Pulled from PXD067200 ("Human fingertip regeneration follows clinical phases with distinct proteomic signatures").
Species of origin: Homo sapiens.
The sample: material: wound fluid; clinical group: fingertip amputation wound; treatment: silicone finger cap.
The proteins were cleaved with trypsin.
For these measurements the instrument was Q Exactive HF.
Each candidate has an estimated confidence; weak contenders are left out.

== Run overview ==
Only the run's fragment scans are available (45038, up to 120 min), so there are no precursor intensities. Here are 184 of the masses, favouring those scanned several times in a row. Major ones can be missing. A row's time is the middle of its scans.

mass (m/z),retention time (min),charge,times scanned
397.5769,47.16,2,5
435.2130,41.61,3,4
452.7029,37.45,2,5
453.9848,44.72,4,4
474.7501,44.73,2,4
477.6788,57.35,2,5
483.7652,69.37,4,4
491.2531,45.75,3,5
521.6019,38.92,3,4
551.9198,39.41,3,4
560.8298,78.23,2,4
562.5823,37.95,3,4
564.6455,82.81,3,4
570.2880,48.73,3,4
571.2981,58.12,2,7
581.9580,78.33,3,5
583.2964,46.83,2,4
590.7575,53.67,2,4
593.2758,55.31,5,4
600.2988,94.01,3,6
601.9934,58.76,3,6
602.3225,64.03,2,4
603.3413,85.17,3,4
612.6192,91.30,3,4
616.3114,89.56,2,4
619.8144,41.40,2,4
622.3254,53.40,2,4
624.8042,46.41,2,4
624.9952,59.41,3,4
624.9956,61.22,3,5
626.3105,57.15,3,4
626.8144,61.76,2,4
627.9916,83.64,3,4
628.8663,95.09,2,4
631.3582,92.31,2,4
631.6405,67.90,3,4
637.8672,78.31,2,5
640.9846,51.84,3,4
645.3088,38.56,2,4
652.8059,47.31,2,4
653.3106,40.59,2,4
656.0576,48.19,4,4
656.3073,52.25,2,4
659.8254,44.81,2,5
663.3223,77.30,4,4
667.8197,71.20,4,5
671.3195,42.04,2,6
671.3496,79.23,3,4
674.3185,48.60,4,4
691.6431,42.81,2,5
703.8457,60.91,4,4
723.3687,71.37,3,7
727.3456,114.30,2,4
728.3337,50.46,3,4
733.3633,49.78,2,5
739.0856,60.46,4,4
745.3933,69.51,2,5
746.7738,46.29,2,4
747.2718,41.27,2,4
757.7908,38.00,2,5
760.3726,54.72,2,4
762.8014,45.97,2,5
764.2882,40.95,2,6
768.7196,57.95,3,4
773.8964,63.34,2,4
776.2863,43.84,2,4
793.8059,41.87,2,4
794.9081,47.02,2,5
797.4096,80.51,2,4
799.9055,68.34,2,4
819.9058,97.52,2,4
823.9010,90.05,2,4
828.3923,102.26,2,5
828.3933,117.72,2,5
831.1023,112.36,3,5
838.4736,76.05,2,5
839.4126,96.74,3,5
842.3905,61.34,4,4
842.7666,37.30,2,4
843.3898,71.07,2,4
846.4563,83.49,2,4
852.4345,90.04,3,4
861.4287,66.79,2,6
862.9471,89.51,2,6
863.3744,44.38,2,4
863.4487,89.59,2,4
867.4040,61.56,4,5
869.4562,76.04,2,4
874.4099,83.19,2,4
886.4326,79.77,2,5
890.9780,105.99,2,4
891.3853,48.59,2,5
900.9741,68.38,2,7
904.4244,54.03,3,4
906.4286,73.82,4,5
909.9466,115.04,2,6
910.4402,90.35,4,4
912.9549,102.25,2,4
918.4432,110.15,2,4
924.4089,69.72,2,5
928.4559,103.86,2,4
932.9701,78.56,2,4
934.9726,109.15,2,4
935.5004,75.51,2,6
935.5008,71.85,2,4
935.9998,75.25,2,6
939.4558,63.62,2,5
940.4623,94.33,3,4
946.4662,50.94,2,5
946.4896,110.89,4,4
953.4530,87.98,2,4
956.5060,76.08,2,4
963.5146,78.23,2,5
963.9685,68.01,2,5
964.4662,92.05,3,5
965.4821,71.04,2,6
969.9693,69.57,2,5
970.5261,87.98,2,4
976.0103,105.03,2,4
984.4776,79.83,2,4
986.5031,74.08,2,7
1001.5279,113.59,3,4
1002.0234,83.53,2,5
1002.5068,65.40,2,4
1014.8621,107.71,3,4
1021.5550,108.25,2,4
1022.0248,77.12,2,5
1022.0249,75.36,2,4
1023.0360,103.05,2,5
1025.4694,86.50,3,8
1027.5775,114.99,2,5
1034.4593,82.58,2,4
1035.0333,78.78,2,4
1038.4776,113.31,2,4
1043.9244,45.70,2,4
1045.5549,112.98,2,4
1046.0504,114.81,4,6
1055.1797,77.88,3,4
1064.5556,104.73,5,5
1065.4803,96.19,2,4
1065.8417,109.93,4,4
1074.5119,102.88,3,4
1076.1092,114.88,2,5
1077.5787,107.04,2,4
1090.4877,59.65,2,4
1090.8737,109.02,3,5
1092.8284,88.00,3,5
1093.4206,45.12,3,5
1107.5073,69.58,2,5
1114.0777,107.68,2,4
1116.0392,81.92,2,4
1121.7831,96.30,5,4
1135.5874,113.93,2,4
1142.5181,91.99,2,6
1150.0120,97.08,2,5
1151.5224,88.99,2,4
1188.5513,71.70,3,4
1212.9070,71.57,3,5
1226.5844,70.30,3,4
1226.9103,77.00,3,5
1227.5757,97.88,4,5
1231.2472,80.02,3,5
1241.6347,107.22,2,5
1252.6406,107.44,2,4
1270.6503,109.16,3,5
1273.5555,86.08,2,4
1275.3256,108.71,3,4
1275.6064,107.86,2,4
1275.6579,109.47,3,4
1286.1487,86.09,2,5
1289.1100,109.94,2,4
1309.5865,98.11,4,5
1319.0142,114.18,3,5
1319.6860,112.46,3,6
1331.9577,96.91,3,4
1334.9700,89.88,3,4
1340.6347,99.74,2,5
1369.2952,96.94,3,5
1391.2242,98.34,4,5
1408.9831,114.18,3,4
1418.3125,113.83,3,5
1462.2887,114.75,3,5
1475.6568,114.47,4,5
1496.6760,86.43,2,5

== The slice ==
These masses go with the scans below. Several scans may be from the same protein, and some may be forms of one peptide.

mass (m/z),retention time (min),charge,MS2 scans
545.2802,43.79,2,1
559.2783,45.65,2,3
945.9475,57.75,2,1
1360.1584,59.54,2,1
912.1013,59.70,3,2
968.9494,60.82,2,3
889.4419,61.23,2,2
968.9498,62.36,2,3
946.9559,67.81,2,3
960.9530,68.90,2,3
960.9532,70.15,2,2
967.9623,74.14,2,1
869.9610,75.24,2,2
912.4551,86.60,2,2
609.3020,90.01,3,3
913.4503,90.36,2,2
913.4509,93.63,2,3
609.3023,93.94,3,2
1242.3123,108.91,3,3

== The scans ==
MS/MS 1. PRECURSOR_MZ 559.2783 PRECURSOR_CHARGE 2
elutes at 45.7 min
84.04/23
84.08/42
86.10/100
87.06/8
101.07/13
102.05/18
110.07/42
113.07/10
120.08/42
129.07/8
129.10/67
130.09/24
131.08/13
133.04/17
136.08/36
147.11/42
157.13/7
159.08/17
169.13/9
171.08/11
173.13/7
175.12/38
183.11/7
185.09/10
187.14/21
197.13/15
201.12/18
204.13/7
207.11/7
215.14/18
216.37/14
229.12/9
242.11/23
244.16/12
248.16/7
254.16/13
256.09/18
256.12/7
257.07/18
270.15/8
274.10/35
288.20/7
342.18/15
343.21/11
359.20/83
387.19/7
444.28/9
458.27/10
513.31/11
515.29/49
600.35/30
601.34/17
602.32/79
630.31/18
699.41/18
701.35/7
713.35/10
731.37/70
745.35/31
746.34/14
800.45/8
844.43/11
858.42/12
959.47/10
Ranked matches:
1) ASS[+27.9949]LESGVPSR | strong, 90%
From: Immunoglobulin kappa light chain (P0DOX7) (or a close relative)
Marked peaks: y1 at 175.12, y3 at 359.20, y4 at 458.27, y5 at 515.29, y6 at 602.32, y7 at 731.37, y9 at 959.47, b2 at 159.08, b3 at 274.10, b4 at 387.19, y3-NH3 at 342.18, y7-H2O at 713.35, b3-H2O at 256.09, a2 at 131.08, imm E-H2O at 84.04, imm L/I at 86.10, imm E at 102.05

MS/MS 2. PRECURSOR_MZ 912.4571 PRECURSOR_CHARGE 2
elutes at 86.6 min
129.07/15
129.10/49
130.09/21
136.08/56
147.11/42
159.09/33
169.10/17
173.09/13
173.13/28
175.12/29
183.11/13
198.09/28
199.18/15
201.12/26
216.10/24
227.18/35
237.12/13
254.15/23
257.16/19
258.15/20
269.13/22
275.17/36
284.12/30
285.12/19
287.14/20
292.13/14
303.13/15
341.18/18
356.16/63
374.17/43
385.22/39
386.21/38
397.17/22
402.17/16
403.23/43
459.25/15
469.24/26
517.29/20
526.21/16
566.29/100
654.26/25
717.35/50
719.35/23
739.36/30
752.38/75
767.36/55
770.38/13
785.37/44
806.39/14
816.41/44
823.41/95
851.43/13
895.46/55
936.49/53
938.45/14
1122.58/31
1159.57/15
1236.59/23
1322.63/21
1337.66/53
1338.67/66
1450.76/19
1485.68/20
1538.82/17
Ranked matches:
1) ASQSINTWLAWYQQK | very strong, 99%
From: Immunoglobulin kappa light chain (P0DOX7)
Marked peaks: y1 at 147.11, y2 at 275.17, y3 at 403.23, y4 at 566.29, y5 at 752.38, y6 at 823.41, y7 at 936.49, y8 at 1122.58, y10 at 1337.66, y11 at 1450.76, b3 at 287.14, b4 at 374.17, y1-H2O at 129.10, y1-NH3 at 130.09, y2-H2O at 257.16, y2-NH3 at 258.15, y3-H2O at 385.22, y3-NH3 at 386.21, y6-NH3 at 806.39, b3-H2O at 269.13, b4-H2O at 356.16, b5-H2O at 469.24, internal SI-CO at 173.13, internal SI-H2O at 183.11, internal SQ-H2O at 198.09, internal SI at 201.12, internal SQ at 216.10, internal SQS-H2O at 285.12, internal YQ at 292.13, internal SQS at 303.13, imm Y at 136.08, imm W at 159.09, y10 13C at 1338.67

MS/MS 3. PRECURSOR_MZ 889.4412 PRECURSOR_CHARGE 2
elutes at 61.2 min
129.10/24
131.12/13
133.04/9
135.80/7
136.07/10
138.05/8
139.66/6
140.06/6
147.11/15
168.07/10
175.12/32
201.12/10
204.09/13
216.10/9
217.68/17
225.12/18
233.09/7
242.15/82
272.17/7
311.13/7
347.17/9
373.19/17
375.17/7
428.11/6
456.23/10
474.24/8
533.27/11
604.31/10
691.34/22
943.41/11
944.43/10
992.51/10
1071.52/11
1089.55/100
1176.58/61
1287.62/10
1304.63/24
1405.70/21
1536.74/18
Ranked matches:
1) IQMTQSPSTLSASVGDR | very strong, 99%
From: Immunoglobulin kappa light chain (P0DOX7) (or a close relative)
Marked peaks: y1 at 175.12, y3 at 347.17, y5 at 533.27, y6 at 604.31, y7 at 691.34, y10 at 992.51, y11 at 1089.55, y12 at 1176.58, y13 at 1304.63, y14 at 1405.70, y15 at 1536.74, b2 at 242.15, b3 at 373.19, b4 at 474.24, y13-NH3 at 1287.62, b2-NH3 at 225.12, b4-H2O at 456.23, internal LS at 201.12, internal QS at 216.10, internal MT at 233.09

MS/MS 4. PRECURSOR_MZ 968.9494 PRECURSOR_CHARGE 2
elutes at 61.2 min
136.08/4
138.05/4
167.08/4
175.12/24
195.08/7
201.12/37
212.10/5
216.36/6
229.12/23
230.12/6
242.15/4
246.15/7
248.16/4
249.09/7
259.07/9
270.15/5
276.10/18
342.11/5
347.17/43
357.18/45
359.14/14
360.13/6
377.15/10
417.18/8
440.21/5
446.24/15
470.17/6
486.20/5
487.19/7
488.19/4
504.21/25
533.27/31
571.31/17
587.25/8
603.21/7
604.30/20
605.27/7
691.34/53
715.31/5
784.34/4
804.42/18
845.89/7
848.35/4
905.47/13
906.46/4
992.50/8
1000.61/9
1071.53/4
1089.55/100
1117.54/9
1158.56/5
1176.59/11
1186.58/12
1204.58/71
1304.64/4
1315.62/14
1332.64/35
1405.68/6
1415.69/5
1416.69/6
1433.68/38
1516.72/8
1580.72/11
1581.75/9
Relative to scan 3, this peptide measures about 159.02 Da heavier. Shared peaks include scan 3's y1, y3, y5, y6, y7, y10 and y11.
Ranked matches:
1) DIQM[+15.9949]TQS[+27.9949]PSTLSASVGDR | strong, 90%
From: Immunoglobulin kappa light chain (P0DOX7) (or a close relative)
Marked peaks: y1 at 175.12, y3 at 347.17, y4 at 446.24, y5 at 533.27, y6 at 604.30, y7 at 691.34, y8 at 804.42, y9 at 905.47, y10 at 992.50, y11 at 1089.55, y12 at 1204.58, y13 at 1332.64, y14 at 1433.68, y15 at 1580.72, b2 at 229.12, b3 at 357.18, b4 at 504.21, b7 at 848.35, y13-NH3 at 1315.62, y15-CH4SO at 1516.72, y16-H2O^2 at 845.89, b4-CH4SO at 440.21, b4-H2O at 486.20, b5-H2O at 587.25, b6-H2O at 715.31, a2 at 201.12, internal TQ-H2O at 212.10, internal TQ at 230.12, internal IQ at 242.15, internal M[+15.9949]T at 249.09, internal QM[+15.9949] at 276.10, internal QM[+15.9949]T-H2O at 359.14, internal QM[+15.9949]T at 377.15

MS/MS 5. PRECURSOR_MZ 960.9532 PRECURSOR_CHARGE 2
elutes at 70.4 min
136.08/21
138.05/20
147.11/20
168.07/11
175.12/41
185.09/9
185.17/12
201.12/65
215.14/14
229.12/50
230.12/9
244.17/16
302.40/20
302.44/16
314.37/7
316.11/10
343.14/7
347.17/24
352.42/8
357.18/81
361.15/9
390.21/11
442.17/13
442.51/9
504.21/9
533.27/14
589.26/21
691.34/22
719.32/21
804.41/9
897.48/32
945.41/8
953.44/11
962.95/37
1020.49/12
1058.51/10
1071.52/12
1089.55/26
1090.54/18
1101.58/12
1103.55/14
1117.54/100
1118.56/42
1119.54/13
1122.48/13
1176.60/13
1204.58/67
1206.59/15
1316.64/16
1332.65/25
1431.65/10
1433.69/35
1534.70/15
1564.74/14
Compared with scan 4, the neutral mass is about 15.99 Da lighter. Shared peaks include scan 4's b3, y1, y3, y5, y7, y12, y13 and y14. Shifted by that mass: scan 4's y15 to 1564.74.
Ranked matches:
1) DIQMTQSPS[+27.9949]TLSASVGDR | weak, 50%
2) DIQMTQSPST[+27.9949]LSASVGDR | very weak, 35%
3) another sequence or form | very weak, 15%
The peaks do not settle the modification site.
From: Immunoglobulin kappa light chain (P0DOX7) (or a close relative)
Marked peaks (best match): y1 at 175.12, y3 at 347.17, y5 at 533.27, y7 at 691.34, y10 at 1020.49, y11 at 1117.54, y12 at 1204.58, y13 at 1332.65, y14 at 1433.69, y15 at 1564.74, b2 at 229.12, b3 at 357.18, b5 at 589.26, a2 at 201.12, internal SP at 185.09, internal TL at 215.14, internal QMT-H2O at 343.14, internal QMT at 361.15

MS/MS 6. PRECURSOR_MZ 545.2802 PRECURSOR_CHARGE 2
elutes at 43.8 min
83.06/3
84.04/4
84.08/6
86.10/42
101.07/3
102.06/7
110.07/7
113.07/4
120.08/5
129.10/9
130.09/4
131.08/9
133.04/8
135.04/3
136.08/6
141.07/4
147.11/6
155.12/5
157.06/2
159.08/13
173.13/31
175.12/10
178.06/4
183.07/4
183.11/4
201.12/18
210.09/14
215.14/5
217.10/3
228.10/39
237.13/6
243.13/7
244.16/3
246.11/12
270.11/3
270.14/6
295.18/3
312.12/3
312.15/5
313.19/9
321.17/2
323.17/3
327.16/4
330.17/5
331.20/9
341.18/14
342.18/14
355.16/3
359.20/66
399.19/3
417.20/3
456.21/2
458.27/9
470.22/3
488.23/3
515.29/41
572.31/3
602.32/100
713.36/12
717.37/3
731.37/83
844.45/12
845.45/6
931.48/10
Against scan 1, this peptide measures about 28.00 Da lighter. Recurring here: that scan's b2, y1, y3, y4, y5 and y6. Moved by the same mass: scan 1's b3 to 246.11, y9 to 931.48.
Ranked matches:
1) ASSLESGVPSR | very strong, 99%
From: Immunoglobulin kappa light chain (P0DOX7) (or a close relative)
Marked peaks: y1 at 175.12, y3 at 359.20, y4 at 458.27, y5 at 515.29, y6 at 602.32, y8 at 844.45, y9 at 931.48, b2 at 159.08, b3 at 246.11, b5 at 488.23, y3-NH3 at 342.18, b2-H2O at 141.07, b3-H2O at 228.10, b4-H2O at 341.18, b5-H2O at 470.22, a2 at 131.08, internal SL-CO at 173.13, internal SL-H2O at 183.11, internal SL at 201.12, internal LE-CO at 215.14, internal LE at 243.13, internal SLE-H2O at 312.15, internal SLE at 330.17, internal SSLE at 417.20, imm E-H2O at 84.04, imm L/I at 86.10, imm E at 102.06

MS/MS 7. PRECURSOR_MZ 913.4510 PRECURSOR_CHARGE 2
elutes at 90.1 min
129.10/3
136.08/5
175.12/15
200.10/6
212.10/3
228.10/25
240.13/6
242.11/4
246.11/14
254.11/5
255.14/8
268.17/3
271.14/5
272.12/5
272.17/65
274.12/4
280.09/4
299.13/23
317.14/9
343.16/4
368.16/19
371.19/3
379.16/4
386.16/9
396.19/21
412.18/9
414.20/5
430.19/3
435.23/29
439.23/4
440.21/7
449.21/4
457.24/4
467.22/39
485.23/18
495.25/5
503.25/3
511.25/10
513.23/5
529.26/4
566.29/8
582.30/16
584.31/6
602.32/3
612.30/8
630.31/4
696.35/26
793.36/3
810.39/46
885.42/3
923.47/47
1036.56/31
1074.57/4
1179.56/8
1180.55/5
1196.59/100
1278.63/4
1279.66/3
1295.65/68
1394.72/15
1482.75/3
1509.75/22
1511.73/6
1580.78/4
Ranked matches:
1) SGTAS[+27.9949]VVC[+57.0215]LLNNFYPR | strong, 90%
From: Immunoglobulin kappa light chain (P0DOX7) (or a close relative)
Marked peaks: y1 at 175.12, y2 at 272.17, y3 at 435.23, y4 at 582.30, y5 at 696.35, y6 at 810.39, y7 at 923.47, y8 at 1036.56, y9 at 1196.59, y10 at 1295.65, y11 at 1394.72, y12 at 1509.75, y13 at 1580.78, b3 at 246.11, b4 at 317.14, b7 at 630.31, y2-NH3 at 255.14, y6-NH3 at 793.36, y9-NH3 at 1179.56, y10-NH3 at 1278.63, b3-H2O at 228.10, b4-H2O at 299.13, b6-H2O at 513.23, b7-H2O at 612.30, b9-H2O at 885.42, a7 at 602.32, internal C[+57.0215]L at 274.12, imm Y at 136.08

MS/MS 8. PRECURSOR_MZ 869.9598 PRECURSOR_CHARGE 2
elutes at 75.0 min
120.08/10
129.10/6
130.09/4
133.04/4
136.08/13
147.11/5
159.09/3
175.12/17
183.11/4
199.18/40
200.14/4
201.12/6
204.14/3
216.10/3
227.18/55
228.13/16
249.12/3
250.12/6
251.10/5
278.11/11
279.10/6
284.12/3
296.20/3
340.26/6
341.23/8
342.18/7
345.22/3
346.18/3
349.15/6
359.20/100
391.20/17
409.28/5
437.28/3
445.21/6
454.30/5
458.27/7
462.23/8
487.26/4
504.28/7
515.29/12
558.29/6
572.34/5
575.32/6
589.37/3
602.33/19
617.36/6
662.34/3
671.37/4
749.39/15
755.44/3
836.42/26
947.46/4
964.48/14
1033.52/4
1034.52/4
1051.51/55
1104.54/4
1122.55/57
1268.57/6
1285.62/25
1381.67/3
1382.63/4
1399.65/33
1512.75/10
Ranked matches:
1) LLMYKASSLESGVPSR isolated at M+1 | weak, 45%
2) another sequence or form | weak, 55%
From: Immunoglobulin kappa light chain (P0DOX7), if the peptide is right
Marked peaks: y1 at 175.12, y3 at 359.20, y4 at 458.27, y5 at 515.29, y6 at 602.33, b2 at 227.18, b9^2 at 504.28, y3-NH3 at 342.18, a2 at 199.18, imm Y at 136.08

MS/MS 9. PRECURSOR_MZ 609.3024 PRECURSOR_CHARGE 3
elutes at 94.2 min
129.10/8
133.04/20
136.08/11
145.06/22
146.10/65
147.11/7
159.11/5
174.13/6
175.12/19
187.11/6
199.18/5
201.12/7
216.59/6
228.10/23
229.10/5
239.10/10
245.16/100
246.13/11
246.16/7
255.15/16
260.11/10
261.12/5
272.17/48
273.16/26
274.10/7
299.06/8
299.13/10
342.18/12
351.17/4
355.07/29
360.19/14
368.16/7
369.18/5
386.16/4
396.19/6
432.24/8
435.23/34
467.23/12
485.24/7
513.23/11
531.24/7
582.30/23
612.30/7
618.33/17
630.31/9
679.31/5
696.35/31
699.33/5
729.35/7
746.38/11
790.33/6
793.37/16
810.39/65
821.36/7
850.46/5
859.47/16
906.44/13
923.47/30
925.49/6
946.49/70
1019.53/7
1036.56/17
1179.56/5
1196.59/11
Same neutral mass as scan 7, in a different charge state, but 4 min later. Recurring here: scan 7's y2, y3, y4, y5, y6, y7, y8 and y9.
Ranked matches:
1) SGTAS[+27.9949]VVC[+57.0215]LLNNFYPR | moderate, 80%
2) another sequence or form | very weak, 20%
From: Immunoglobulin kappa light chain (P0DOX7) (or a close relative), if the peptide is right
Marked peaks: y1 at 175.12, y2 at 272.17, y3 at 435.23, y4 at 582.30, y5 at 696.35, y6 at 810.39, y7 at 923.47, y8 at 1036.56, y9 at 1196.59, b2 at 145.06, b6 at 531.24, b7 at 630.31, b8 at 790.33, y2-NH3 at 255.15, y6-NH3 at 793.37, y7-NH3 at 906.44, y8-NH3 at 1019.53, y9-NH3 at 1179.56, b3-H2O at 228.10, b4-H2O at 299.13, b6-H2O at 513.23, b7-H2O at 612.30, internal VC[+57.0215] at 260.11, internal YP at 261.12, imm C(cam) at 133.04, imm Y at 136.08

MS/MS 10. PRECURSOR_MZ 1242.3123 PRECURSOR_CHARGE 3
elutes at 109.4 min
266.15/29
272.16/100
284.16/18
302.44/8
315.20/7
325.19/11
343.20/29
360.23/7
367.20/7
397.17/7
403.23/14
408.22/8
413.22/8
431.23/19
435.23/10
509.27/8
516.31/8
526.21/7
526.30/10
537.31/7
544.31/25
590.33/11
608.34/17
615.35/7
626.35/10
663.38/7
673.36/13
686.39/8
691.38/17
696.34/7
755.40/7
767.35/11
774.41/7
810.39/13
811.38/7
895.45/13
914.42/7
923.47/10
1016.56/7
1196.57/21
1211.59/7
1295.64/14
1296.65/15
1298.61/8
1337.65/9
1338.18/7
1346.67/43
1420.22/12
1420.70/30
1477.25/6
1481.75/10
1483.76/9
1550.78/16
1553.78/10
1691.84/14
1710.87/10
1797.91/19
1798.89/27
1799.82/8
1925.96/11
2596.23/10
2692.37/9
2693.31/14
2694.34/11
Against scan 7, the neutral mass is about 1899.03 Da heavier. Recurring here: scan 7's y3, y5, y6, y7, y9 and y10.
Ranked matches:
1) TVAAPSVFIFPPSDEQLKSGTASVVC[+57.0215]LLNNFYPR | strong, 90%
From: Immunoglobulin kappa light chain (P0DOX7) (or a close relative)
Marked peaks: y3 at 435.23, y5 at 696.34, y6 at 810.39, y7 at 923.47, y9 at 1196.57, y10 at 1295.64, y12 at 1481.75, y15 at 1710.87, y16 at 1797.91, y17 at 1925.96, y24 at 2692.37, y24^2 at 1346.67, y25^2 at 1420.22, y30^2 at 1691.84, b3 at 272.16, b4 at 343.20, b7 at 626.35, y24-H2O^2 at 1337.65, y24-NH3^2 at 1338.18, b4-H2O at 325.19, b6-H2O at 509.27, b7-H2O at 608.34, b8-H2O at 755.40, a4 at 315.20, internal PSV-H2O at 266.15, internal PSV at 284.16, internal VFI at 360.23, internal PPSD at 397.17, internal PSVF at 431.23, internal PPSDE at 526.21, internal PSVFI at 544.31, internal PSVFIF at 691.38, y10 13C at 1296.65

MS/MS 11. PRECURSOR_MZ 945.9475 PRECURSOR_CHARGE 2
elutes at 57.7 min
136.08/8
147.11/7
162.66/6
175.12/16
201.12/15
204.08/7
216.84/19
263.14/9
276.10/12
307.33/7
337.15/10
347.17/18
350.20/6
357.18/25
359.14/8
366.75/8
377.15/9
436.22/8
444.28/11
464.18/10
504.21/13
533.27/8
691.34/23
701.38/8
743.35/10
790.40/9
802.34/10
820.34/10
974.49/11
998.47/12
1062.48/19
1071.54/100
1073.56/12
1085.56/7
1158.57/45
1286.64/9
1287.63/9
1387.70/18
Ranked matches:
1) DIQM[+15.9949]TQSPST[-18.0106]LSASVGDR | weak, 45%
2) DIQM[+15.9949]TQSPS[-18.0106]TLSASVGDR | weak, 40%
The peaks do not settle the modification site.
From: Immunoglobulin kappa light chain (P0DOX7) (or a close relative)
Marked peaks (best match): y1 at 175.12, y3 at 347.17, y5 at 533.27, y7 at 691.34, y10 at 974.49, y11 at 1071.54, y12 at 1158.57, y13 at 1286.64, y14 at 1387.70, b3 at 357.18, b4 at 504.21, b7 at 820.34, b7-H2O at 802.34, a2 at 201.12, internal QM[+15.9949] at 276.10, internal QM[+15.9949]T-H2O at 359.14, internal QM[+15.9949]T at 377.15, internal M[+15.9949]TQS at 464.18

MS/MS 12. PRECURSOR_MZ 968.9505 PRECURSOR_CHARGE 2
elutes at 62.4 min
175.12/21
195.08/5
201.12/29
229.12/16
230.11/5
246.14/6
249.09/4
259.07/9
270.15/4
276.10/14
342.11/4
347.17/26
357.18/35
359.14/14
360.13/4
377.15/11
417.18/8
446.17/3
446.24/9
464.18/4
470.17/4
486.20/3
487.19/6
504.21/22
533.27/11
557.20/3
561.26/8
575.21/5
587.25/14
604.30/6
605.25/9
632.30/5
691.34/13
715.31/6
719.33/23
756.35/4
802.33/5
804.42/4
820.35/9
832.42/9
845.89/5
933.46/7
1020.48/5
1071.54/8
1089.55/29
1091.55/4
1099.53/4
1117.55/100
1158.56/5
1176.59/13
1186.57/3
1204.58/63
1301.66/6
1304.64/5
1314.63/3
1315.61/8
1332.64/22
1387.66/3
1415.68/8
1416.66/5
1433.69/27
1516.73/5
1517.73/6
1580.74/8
Ranked matches:
1) DIQM[+15.9949]TQSPSTLS[+27.9949]ASVGDR | weak, 40%
2) DIQM[+15.9949]TQSPSTLSAS[+27.9949]VGDR | very weak, 25%
3) DIQM[+15.9949]TQSPST[+27.9949]LSASVGDR | very weak, 20%
4) another sequence or form | very weak, 15%
The peaks do not settle the modification site.
From: Immunoglobulin kappa light chain (P0DOX7) (or a close relative)
Marked peaks (best match): y1 at 175.12, y3 at 347.17, y4 at 446.24, y5 at 533.27, y6 at 604.30, y7 at 719.33, y8 at 832.42, y9 at 933.46, y11 at 1117.55, y12 at 1204.58, y13 at 1332.64, y14 at 1433.69, b2 at 229.12, b3 at 357.18, b4 at 504.21, b7 at 820.35, y11-H2O at 1099.53, y12-H2O at 1186.57, y13-H2O at 1314.63, y13-NH3 at 1315.61, y14-H2O at 1415.68, y14-NH3 at 1416.66, y15-CH4SO at 1516.73, y16-H2O^2 at 845.89, b4-H2O at 486.20, b5-H2O at 587.25, b6-H2O at 715.31, b7-CH4SO at 756.35, b7-H2O at 802.33, a2 at 201.12, internal TQ at 230.11, internal M[+15.9949]T at 249.09, internal QM[+15.9949] at 276.10, internal QM[+15.9949]T-H2O at 359.14, internal QM[+15.9949]T at 377.15, internal M[+15.9949]TQS at 464.18, y15-CH4SO 13C at 1517.73

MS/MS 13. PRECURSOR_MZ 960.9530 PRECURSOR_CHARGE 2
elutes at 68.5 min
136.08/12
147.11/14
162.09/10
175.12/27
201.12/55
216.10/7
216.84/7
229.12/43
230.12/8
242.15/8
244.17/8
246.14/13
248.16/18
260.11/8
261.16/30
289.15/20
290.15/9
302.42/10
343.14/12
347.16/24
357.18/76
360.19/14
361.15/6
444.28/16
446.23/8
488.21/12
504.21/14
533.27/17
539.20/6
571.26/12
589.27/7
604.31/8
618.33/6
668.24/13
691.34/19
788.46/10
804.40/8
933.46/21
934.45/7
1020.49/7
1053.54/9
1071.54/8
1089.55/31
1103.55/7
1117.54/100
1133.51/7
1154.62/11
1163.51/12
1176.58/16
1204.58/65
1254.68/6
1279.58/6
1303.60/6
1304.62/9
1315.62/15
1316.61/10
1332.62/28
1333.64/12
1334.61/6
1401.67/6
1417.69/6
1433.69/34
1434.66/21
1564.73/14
Against scan 4, the neutral mass is about 15.99 Da lighter. Recurring here: that scan's y3, y4, y5, y6, y7, y12, y13 and y14. Shifted by that mass: that scan's b4 to 488.21, y15 to 1564.73.
Ranked matches:
1) DIQMTQSPST[+27.9949]LSASVGDR | moderate, 80%
2) DIQMTQSPS[+27.9949]TLSASVGDR | very weak, 10%
3) another sequence or form | very weak, 10%
The peaks do not settle the modification site.
From: Immunoglobulin kappa light chain (P0DOX7) (or a close relative)
Marked peaks (best match): y1 at 175.12, y2 at 290.15, y3 at 347.16, y4 at 446.23, y5 at 533.27, y6 at 604.31, y7 at 691.34, y9 at 933.46, y10 at 1020.49, y11 at 1117.54, y12 at 1204.58, y13 at 1332.62, y14 at 1433.69, y15 at 1564.73, b2 at 229.12, b3 at 357.18, b4 at 488.21, b5 at 589.27, y13-NH3 at 1315.62, b5-H2O at 571.26, a2 at 201.12, internal QS at 216.10, internal IQ at 242.15, internal QM at 260.11, internal QMT-H2O at 343.14, internal QMT at 361.15

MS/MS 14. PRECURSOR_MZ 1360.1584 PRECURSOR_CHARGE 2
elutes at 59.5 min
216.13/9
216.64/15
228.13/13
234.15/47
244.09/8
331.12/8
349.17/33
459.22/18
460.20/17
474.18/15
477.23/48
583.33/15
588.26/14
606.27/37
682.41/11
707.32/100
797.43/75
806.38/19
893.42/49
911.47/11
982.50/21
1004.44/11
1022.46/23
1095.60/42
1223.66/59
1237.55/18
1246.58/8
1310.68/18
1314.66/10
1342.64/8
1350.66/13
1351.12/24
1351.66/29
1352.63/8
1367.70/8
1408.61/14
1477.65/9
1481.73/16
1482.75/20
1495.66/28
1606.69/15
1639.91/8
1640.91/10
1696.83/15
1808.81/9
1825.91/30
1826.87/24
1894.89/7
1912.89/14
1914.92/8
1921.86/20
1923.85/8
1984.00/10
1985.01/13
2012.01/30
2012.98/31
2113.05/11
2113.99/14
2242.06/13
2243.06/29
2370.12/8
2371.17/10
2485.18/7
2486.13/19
Ranked matches:
1) VQWK[+42.0470]VDNALQSGNSQESVTEQDSK | strong, 85%
2) another sequence or form | very weak, 15%
From: Immunoglobulin kappa light chain (P0DOX7) (or a close relative)
Marked peaks: y2 at 234.15, y3 at 349.17, y4 at 477.23, y5 at 606.27, y6 at 707.32, y7 at 806.38, y8 at 893.42, y9 at 1022.46, y11 at 1237.55, y13 at 1408.61, y14 at 1495.66, y18 at 1921.86, y22^2 at 1246.58, b2 at 228.13, b13 at 1482.75, b16 at 1826.87, b18 at 2012.98, b20 at 2243.06, b21 at 2371.17, b22 at 2486.13, y2-H2O at 216.13, y4-H2O at 459.22, y4-NH3 at 460.20, y5-H2O at 588.26, y9-H2O at 1004.44, y14-H2O at 1477.65, y15-NH3 at 1606.69, a18 at 1985.01, parent-NH3^2 at 1351.66, internal QD at 244.09, internal QDS at 331.12, internal TEQD at 474.18

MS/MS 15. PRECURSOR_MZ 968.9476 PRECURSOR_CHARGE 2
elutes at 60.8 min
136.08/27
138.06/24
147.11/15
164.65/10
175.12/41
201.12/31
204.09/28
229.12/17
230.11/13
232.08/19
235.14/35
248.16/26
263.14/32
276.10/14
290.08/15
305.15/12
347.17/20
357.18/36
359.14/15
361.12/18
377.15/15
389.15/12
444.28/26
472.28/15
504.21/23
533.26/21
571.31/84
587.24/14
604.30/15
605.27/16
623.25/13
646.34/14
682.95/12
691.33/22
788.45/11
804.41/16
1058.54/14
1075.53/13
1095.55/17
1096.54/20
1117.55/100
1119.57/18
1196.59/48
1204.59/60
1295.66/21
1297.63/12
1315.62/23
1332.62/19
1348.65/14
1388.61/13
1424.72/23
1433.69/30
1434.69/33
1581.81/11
Same precursor as scan 4 and at about the same time. A modification may sit on another residue here, which would move the fragments between the two sites. Recurring here: scan 4's y3, y5, y6, y7, y8, y12, y13 and y14.
Ranked matches:
1) DIQM[+15.9949]TQSPS[+27.9949]TLSASVGDR | weak, 55%
2) DIQM[+15.9949]TQSPST[+27.9949]LSASVGDR | very weak, 35%
The peaks do not settle the modification site.
From: Immunoglobulin kappa light chain (P0DOX7) (or a close relative)
Marked peaks (best match): y1 at 175.12, y3 at 347.17, y5 at 533.26, y6 at 604.30, y7 at 691.33, y8 at 804.41, y11 at 1117.55, y12 at 1204.59, y13 at 1332.62, y14 at 1433.69, b2 at 229.12, b3 at 357.18, b4 at 504.21, b5 at 605.27, y13-NH3 at 1315.62, b5-H2O at 587.24, a2 at 201.12, internal QM[+15.9949]T-H2O at 359.14, internal QM[+15.9949]T at 377.15, y14 13C at 1434.69

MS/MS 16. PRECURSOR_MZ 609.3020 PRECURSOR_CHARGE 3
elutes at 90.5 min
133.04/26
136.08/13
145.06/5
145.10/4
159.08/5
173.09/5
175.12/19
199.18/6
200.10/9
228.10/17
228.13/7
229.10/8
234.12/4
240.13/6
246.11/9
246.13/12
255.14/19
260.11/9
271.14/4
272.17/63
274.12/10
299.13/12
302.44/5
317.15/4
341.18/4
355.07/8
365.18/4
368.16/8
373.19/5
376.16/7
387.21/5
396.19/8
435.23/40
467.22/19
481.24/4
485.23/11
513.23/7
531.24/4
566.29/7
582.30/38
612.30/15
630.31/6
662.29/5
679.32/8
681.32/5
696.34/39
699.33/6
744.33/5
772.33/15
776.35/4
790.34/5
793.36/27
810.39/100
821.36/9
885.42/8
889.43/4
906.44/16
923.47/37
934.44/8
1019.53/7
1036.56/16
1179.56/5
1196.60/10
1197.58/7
The same neutral mass as scan 7, at another charge and at about the same time. Shared peaks include that scan's y2, y3, y4, y5, y6, y7, y8 and y9.
Ranked matches:
1) SGTAS[+27.9949]VVC[+57.0215]LLNNFYPR | strong, 85%
2) another sequence or form | very weak, 15%
From: Immunoglobulin kappa light chain (P0DOX7) (or a close relative)
Marked peaks: y1 at 175.12, y2 at 272.17, y3 at 435.23, y4 at 582.30, y5 at 696.34, y6 at 810.39, y7 at 923.47, y8 at 1036.56, y9 at 1196.60, b2 at 145.06, b3 at 246.11, b4 at 317.15, b6 at 531.24, b7 at 630.31, b8 at 790.34, y2-NH3 at 255.14, y5-NH3 at 679.32, y6-NH3 at 793.36, y7-NH3 at 906.44, y8-NH3 at 1019.53, y9-NH3 at 1179.56, b3-H2O at 228.10, b4-H2O at 299.13, b6-H2O at 513.23, b7-H2O at 612.30, b8-H2O at 772.33, b9-H2O at 885.42, internal TA-CO at 145.10, internal GT at 159.08, internal TA at 173.09, internal LN at 228.13, internal NN at 229.10, internal VC[+57.0215] at 260.11, internal C[+57.0215]L at 274.12, internal VC[+57.0215]L at 373.19, internal NNF at 376.16, internal C[+57.0215]LL at 387.21, imm C(cam) at 133.04, imm Y at 136.08

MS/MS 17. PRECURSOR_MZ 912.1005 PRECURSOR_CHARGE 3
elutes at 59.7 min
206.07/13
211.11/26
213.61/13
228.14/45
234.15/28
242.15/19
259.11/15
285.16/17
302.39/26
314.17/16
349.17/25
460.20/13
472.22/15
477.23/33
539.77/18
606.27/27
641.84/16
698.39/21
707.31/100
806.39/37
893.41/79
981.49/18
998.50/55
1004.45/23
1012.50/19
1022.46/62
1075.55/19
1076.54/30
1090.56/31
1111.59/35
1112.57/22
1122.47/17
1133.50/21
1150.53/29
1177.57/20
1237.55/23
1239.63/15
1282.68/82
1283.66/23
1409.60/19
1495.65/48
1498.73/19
Compared with scan 14, this peptide measures about 14.98 Da heavier. The peaks in common include scan 14's y4, y5, y6, y7, y8, y9, y11 and y14.
Ranked matches:
1) VQWK[+57.0215]VDNALQSGNSQESVTEQDSK | weak, 60%
2) VQWKVD[+57.0215]NALQSGNSQESVTEQDSK | very weak, 10%
3) another sequence or form | very weak, 30%
The peaks do not settle the modification site.
From: Immunoglobulin kappa light chain (P0DOX7) (or a close relative), if the peptide is right
Marked peaks (best match): y2 at 234.15, y3 at 349.17, y4 at 477.23, y5 at 606.27, y6 at 707.31, y7 at 806.39, y8 at 893.41, y9 at 1022.46, y10 at 1150.53, y11 at 1237.55, y14 at 1495.65, b2 at 228.14, b5 at 698.39, b8 at 998.50, b9 at 1111.59, b10 at 1239.63, y4-NH3 at 460.20, y9-H2O at 1004.45, y10-NH3 at 1133.50, b2-NH3 at 211.11, b8-NH3 at 981.49, internal LQ at 242.15

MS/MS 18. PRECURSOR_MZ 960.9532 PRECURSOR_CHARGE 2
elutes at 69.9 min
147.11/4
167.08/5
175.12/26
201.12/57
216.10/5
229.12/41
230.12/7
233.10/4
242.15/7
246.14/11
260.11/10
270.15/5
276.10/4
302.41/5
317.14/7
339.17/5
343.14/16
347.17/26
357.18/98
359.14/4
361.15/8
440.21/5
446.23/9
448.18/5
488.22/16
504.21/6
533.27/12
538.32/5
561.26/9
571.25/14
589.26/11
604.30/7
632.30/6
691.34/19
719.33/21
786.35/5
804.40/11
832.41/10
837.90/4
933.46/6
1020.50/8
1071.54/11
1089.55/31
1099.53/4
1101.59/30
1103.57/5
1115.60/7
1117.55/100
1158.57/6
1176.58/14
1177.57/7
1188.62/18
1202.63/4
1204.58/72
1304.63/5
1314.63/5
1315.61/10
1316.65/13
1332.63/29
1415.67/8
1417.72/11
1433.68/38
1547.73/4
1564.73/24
Relative to scan 4, this peptide measures about 15.99 Da lighter. Recurring here: scan 4's y1, y3, y4, y5, y6, y12, y13 and y14. Moved by the same mass: scan 4's b4 to 488.22, y15 to 1564.73.
Ranked matches:
1) DIQMTQSPSTLS[+27.9949]ASVGDR | weak, 55%
2) DIQMTQSPSTLSAS[+27.9949]VGDR | very weak, 30%
3) another sequence or form | very weak, 15%
The peaks do not settle the modification site.
From: Immunoglobulin kappa light chain (P0DOX7) (or a close relative)
Marked peaks (best match): y1 at 175.12, y3 at 347.17, y4 at 446.23, y5 at 533.27, y6 at 604.30, y7 at 719.33, y8 at 832.41, y9 at 933.46, y10 at 1020.50, y11 at 1117.55, y12 at 1204.58, y13 at 1332.63, y14 at 1433.68, y15 at 1564.73, b2 at 229.12, b3 at 357.18, b4 at 488.22, b5 at 589.26, y11-H2O at 1099.53, y13-H2O at 1314.63, y13-NH3 at 1315.61, y14-H2O at 1415.67, y16-H2O^2 at 837.90, b3-H2O at 339.17, b5-H2O at 571.25, b7-H2O at 786.35, a2 at 201.12, internal QS at 216.10, internal MT at 233.10, internal IQ at 242.15, internal QM at 260.11, internal TQS at 317.14, internal QMT-H2O at 343.14, internal QMT at 361.15, internal MTQS at 448.18

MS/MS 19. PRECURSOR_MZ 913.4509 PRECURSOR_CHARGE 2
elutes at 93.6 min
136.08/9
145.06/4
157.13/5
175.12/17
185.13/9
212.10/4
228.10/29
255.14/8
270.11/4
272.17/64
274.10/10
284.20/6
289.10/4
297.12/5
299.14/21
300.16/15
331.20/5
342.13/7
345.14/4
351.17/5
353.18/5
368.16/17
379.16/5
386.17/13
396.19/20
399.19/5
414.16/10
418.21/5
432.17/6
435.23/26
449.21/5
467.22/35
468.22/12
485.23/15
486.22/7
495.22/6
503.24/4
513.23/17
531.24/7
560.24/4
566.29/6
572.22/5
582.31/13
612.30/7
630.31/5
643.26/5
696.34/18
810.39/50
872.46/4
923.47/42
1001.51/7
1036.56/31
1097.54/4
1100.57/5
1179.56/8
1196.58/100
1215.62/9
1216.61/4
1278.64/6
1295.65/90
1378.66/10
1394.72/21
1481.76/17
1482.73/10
Ranked matches:
1) SGT[+27.9949]ASVVC[+57.0215]LLNNFYPR | very weak, 35%
2) SGTAS[+27.9949]VVC[+57.0215]LLNNFYPR | very weak, 30%
3) S[+27.9949]GTASVVC[+57.0215]LLNNFYPR | very weak, 15%
4) another sequence or form | very weak, 20%
The peaks do not settle the modification site.
From: Immunoglobulin kappa light chain (P0DOX7) (or a close relative)
Marked peaks (best match): y1 at 175.12, y2 at 272.17, y3 at 435.23, y4 at 582.31, y5 at 696.34, y6 at 810.39, y7 at 923.47, y8 at 1036.56, y9 at 1196.58, y10 at 1295.65, y11 at 1394.72, y12 at 1481.76, b2 at 145.06, b3 at 274.10, b4 at 345.14, b5 at 432.17, b6 at 531.24, b7 at 630.31, y2-NH3 at 255.14, y3-NH3 at 418.21, y9-NH3 at 1179.56, b6-H2O at 513.23, b7-H2O at 612.30, a6 at 503.24, imm Y at 136.08

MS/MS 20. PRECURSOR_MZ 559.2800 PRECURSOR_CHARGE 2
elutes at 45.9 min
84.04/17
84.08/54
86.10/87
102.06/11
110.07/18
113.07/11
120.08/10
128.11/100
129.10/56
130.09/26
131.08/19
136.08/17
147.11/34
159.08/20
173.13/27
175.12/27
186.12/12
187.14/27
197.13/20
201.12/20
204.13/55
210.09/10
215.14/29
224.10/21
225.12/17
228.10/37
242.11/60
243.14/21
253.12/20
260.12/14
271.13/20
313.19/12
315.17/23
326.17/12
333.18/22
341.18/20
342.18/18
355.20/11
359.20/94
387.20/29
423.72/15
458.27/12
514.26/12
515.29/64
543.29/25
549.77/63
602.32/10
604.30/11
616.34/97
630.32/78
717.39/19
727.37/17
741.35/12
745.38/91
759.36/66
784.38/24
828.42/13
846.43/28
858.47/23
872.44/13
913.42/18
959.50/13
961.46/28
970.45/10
The same precursor as scan 1 and at about the same time. A modification may sit on another residue here, which would move the fragments between the two sites. The peaks in common include that scan's b2, y1, y3, y4 and y5.
Ranked matches:
1) ASSLES[+27.9949]GVPSR | strong, 85%
2) another sequence or form | very weak, 15%
From: Immunoglobulin kappa light chain (P0DOX7) (or a close relative)
Marked peaks: y1 at 175.12, y3 at 359.20, y4 at 458.27, y5 at 515.29, y6 at 630.32, b2 at 159.08, y3-NH3 at 342.18, b3-H2O at 228.10, b4-H2O at 341.18, a2 at 131.08, imm E-H2O at 84.04, imm L/I at 86.10, imm E at 102.06

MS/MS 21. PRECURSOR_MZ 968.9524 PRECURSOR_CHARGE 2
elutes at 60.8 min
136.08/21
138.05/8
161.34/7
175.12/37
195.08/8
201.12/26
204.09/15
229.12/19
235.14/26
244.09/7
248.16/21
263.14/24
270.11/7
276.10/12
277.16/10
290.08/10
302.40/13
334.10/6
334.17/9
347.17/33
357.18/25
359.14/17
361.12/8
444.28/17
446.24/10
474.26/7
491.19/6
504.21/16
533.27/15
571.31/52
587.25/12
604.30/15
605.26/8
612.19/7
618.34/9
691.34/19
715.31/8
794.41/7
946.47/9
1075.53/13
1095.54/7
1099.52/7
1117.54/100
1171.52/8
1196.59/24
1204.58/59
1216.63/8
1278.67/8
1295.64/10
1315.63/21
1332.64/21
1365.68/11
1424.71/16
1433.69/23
The same precursor as scan 4 and at about the same time. A modification may sit on another residue here, which would move the fragments between the two sites. Recurring here: scan 4's y3, y4, y5, y6, y7, y12, y13 and y14.
Ranked matches:
1) DIQM[+15.9949]TQSPS[+27.9949]TLSASVGDR | weak, 50%
2) DIQM[+15.9949]TQSPST[+27.9949]LSASVGDR | very weak, 35%
3) another sequence or form | very weak, 15%
The peaks do not settle the modification site.
From: Immunoglobulin kappa light chain (P0DOX7) (or a close relative)
Marked peaks (best match): y1 at 175.12, y3 at 347.17, y4 at 446.24, y5 at 533.27, y6 at 604.30, y7 at 691.34, y11 at 1117.54, y12 at 1204.58, y13 at 1332.64, y14 at 1433.69, b2 at 229.12, b3 at 357.18, b4 at 504.21, b5 at 605.26, y11-H2O at 1099.52, b5-H2O at 587.25, b6-H2O at 715.31, a2 at 201.12, internal QM[+15.9949] at 276.10

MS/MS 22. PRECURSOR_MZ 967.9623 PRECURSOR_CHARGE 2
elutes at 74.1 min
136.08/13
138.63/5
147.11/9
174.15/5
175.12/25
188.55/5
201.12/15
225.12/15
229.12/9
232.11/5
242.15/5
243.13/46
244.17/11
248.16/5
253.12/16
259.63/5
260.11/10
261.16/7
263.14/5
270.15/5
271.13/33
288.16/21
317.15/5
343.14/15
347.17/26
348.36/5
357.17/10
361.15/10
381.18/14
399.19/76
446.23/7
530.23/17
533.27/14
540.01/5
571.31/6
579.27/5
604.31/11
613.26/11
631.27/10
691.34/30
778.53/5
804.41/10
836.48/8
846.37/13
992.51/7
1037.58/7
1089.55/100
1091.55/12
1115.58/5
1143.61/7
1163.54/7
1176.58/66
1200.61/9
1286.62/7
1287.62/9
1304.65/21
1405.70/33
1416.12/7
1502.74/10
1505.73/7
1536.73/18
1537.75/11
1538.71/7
Against scan 3, the neutral mass is about 157.04 Da heavier. The peaks in common include that scan's y6, y7, y10, y11, y12, y13, y14 and y15. Shifted by that mass: that scan's b2 to 399.19 (b3 here), b3 to 530.23 (b4 here).
Ranked matches:
1) [+42.0106]-DIQMTQSPSTLSASVGDR | very strong, 99%
From: Immunoglobulin kappa light chain (P0DOX7) (or a close relative)
Marked peaks: y1 at 175.12, y3 at 347.17, y4 at 446.23, y5 at 533.27, y6 at 604.31, y7 at 691.34, y8 at 804.41, y10 at 992.51, y11 at 1089.55, y12 at 1176.58, y13 at 1304.65, y14 at 1405.70, y15 at 1536.73, b2 at 271.13, b3 at 399.19, b4 at 530.23, b5 at 631.27, b7 at 846.37, y13-H2O at 1286.62, y13-NH3 at 1287.62, b2-H2O at 253.12, b3-H2O at 381.18, b5-H2O at 613.26, a2 at 243.13, internal LS at 201.12, internal IQ at 242.15, internal QM at 260.11, internal TQS at 317.15, internal QMT-H2O at 343.14, internal QMT at 361.15

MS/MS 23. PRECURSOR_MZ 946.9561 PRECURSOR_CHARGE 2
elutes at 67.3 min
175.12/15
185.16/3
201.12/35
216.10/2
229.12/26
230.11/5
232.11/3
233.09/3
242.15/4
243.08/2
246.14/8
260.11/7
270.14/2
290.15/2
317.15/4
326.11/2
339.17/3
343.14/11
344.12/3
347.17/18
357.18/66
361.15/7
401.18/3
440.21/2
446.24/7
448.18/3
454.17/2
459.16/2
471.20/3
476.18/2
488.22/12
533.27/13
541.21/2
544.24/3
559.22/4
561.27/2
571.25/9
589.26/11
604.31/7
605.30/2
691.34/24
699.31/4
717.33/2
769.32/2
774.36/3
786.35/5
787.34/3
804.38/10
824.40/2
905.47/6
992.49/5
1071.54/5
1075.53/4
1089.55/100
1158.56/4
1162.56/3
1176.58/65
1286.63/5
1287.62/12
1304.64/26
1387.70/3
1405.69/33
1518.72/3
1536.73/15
Relative to scan 22, the neutral mass is about 42.01 Da lighter. Shared peaks include that scan's y6, y7, y10, y11, y12, y13, y14 and y15. Shifted by that mass: scan 22's b2 to 229.12, b3 to 357.18, b4 to 488.22, b5 to 589.26.
Ranked matches:
1) DIQMTQSPSTLSASVGDR | very strong, 99%
From: Immunoglobulin kappa light chain (P0DOX7) (or a close relative)
Marked peaks: y1 at 175.12, y2 at 290.15, y3 at 347.17, y4 at 446.24, y5 at 533.27, y6 at 604.31, y7 at 691.34, y9 at 905.47, y10 at 992.49, y11 at 1089.55, y12 at 1176.58, y13 at 1304.64, y14 at 1405.69, y15 at 1536.73, b2 at 229.12, b3 at 357.18, b4 at 488.22, b5 at 589.26, b6 at 717.33, y11-H2O at 1071.54, y12-H2O at 1158.56, y13-H2O at 1286.63, y13-NH3 at 1287.62, y15-H2O at 1518.72, b3-H2O at 339.17, b5-H2O at 571.25, b6-H2O at 699.31, b7-H2O at 786.35, a2 at 201.12, a5 at 561.27, internal QS at 216.10, internal TQ at 230.11, internal QM-CO at 232.11, internal MT at 233.09, internal IQ at 242.15, internal QM at 260.11, internal TQS at 317.15, internal QMT-H2O at 343.14, internal QMT at 361.15, internal MTQS at 448.18

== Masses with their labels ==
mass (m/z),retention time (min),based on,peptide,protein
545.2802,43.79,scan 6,ASSLESGVPSR,Immunoglobulin kappa light chain (P0DOX7) (or a close relative)
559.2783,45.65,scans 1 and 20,ASS[+27.9949]LESGVPSR,Immunoglobulin kappa light chain (P0DOX7) (or a close relative)
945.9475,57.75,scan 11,DIQM[+15.9949]TQSPST[-18.0106]LSASVGDR (site uncertain),Immunoglobulin kappa light chain (P0DOX7) (or a close relative)
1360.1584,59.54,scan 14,VQWK[+42.0470]VDNALQSGNSQESVTEQDSK,Immunoglobulin kappa light chain (P0DOX7) (or a close relative)
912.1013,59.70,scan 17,VQWK[+57.0215]VDNALQSGNSQESVTEQDSK (uncertain),"Immunoglobulin kappa light chain (P0DOX7) (or a close relative), if the peptide is right"
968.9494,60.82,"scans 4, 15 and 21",DIQM[+15.9949]TQS[+27.9949]PSTLSASVGDR,Immunoglobulin kappa light chain (P0DOX7) (or a close relative)
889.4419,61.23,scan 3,IQMTQSPSTLSASVGDR,Immunoglobulin kappa light chain (P0DOX7) (or a close relative)
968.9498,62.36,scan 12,DIQM[+15.9949]TQSPSTLS[+27.9949]ASVGDR (site uncertain),Immunoglobulin kappa light chain (P0DOX7) (or a close relative)
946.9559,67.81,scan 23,DIQMTQSPSTLSASVGDR,Immunoglobulin kappa light chain (P0DOX7) (or a close relative)
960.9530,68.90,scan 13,DIQMTQSPST[+27.9949]LSASVGDR (site uncertain),Immunoglobulin kappa light chain (P0DOX7) (or a close relative)
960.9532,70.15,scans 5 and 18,DIQMTQSPSTLS[+27.9949]ASVGDR (site uncertain),Immunoglobulin kappa light chain (P0DOX7) (or a close relative)
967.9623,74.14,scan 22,[+42.0106]-DIQMTQSPSTLSASVGDR,Immunoglobulin kappa light chain (P0DOX7) (or a close relative)
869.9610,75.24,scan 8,LLMYKASSLESGVPSR isolated at M+1 (only a guess),"Immunoglobulin kappa light chain (P0DOX7), if the peptide is right"
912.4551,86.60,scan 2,ASQSINTWLAWYQQK,Immunoglobulin kappa light chain (P0DOX7)
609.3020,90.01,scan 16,SGTAS[+27.9949]VVC[+57.0215]LLNNFYPR,Immunoglobulin kappa light chain (P0DOX7) (or a close relative)
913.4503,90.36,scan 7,SGTAS[+27.9949]VVC[+57.0215]LLNNFYPR,Immunoglobulin kappa light chain (P0DOX7) (or a close relative)
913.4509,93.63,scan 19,SGT[+27.9949]ASVVC[+57.0215]LLNNFYPR (site uncertain),Immunoglobulin kappa light chain (P0DOX7) (or a close relative)
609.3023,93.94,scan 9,SGTAS[+27.9949]VVC[+57.0215]LLNNFYPR (uncertain),"Immunoglobulin kappa light chain (P0DOX7) (or a close relative), if the peptide is right"
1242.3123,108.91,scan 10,TVAAPSVFIFPPSDEQLKSGTASVVC[+57.0215]LLNNFYPR,Immunoglobulin kappa light chain (P0DOX7) (or a close relative)

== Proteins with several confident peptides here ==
- Scans 1, 2, 3, 4, 5, 6, 7, 10, 11, 12, 13, 14, 15, 16, 18, 19, 20, 21, 22 and 23: 7 peptides of Immunoglobulin kappa light chain (P0DOX7). These scans cover residues 1-18, 25-39, 51-61, 109-142 and 146-169 of its 214 residues. 6 of the peptides could also come from a close relative. Scans 8, 9 and 17 may belong here too.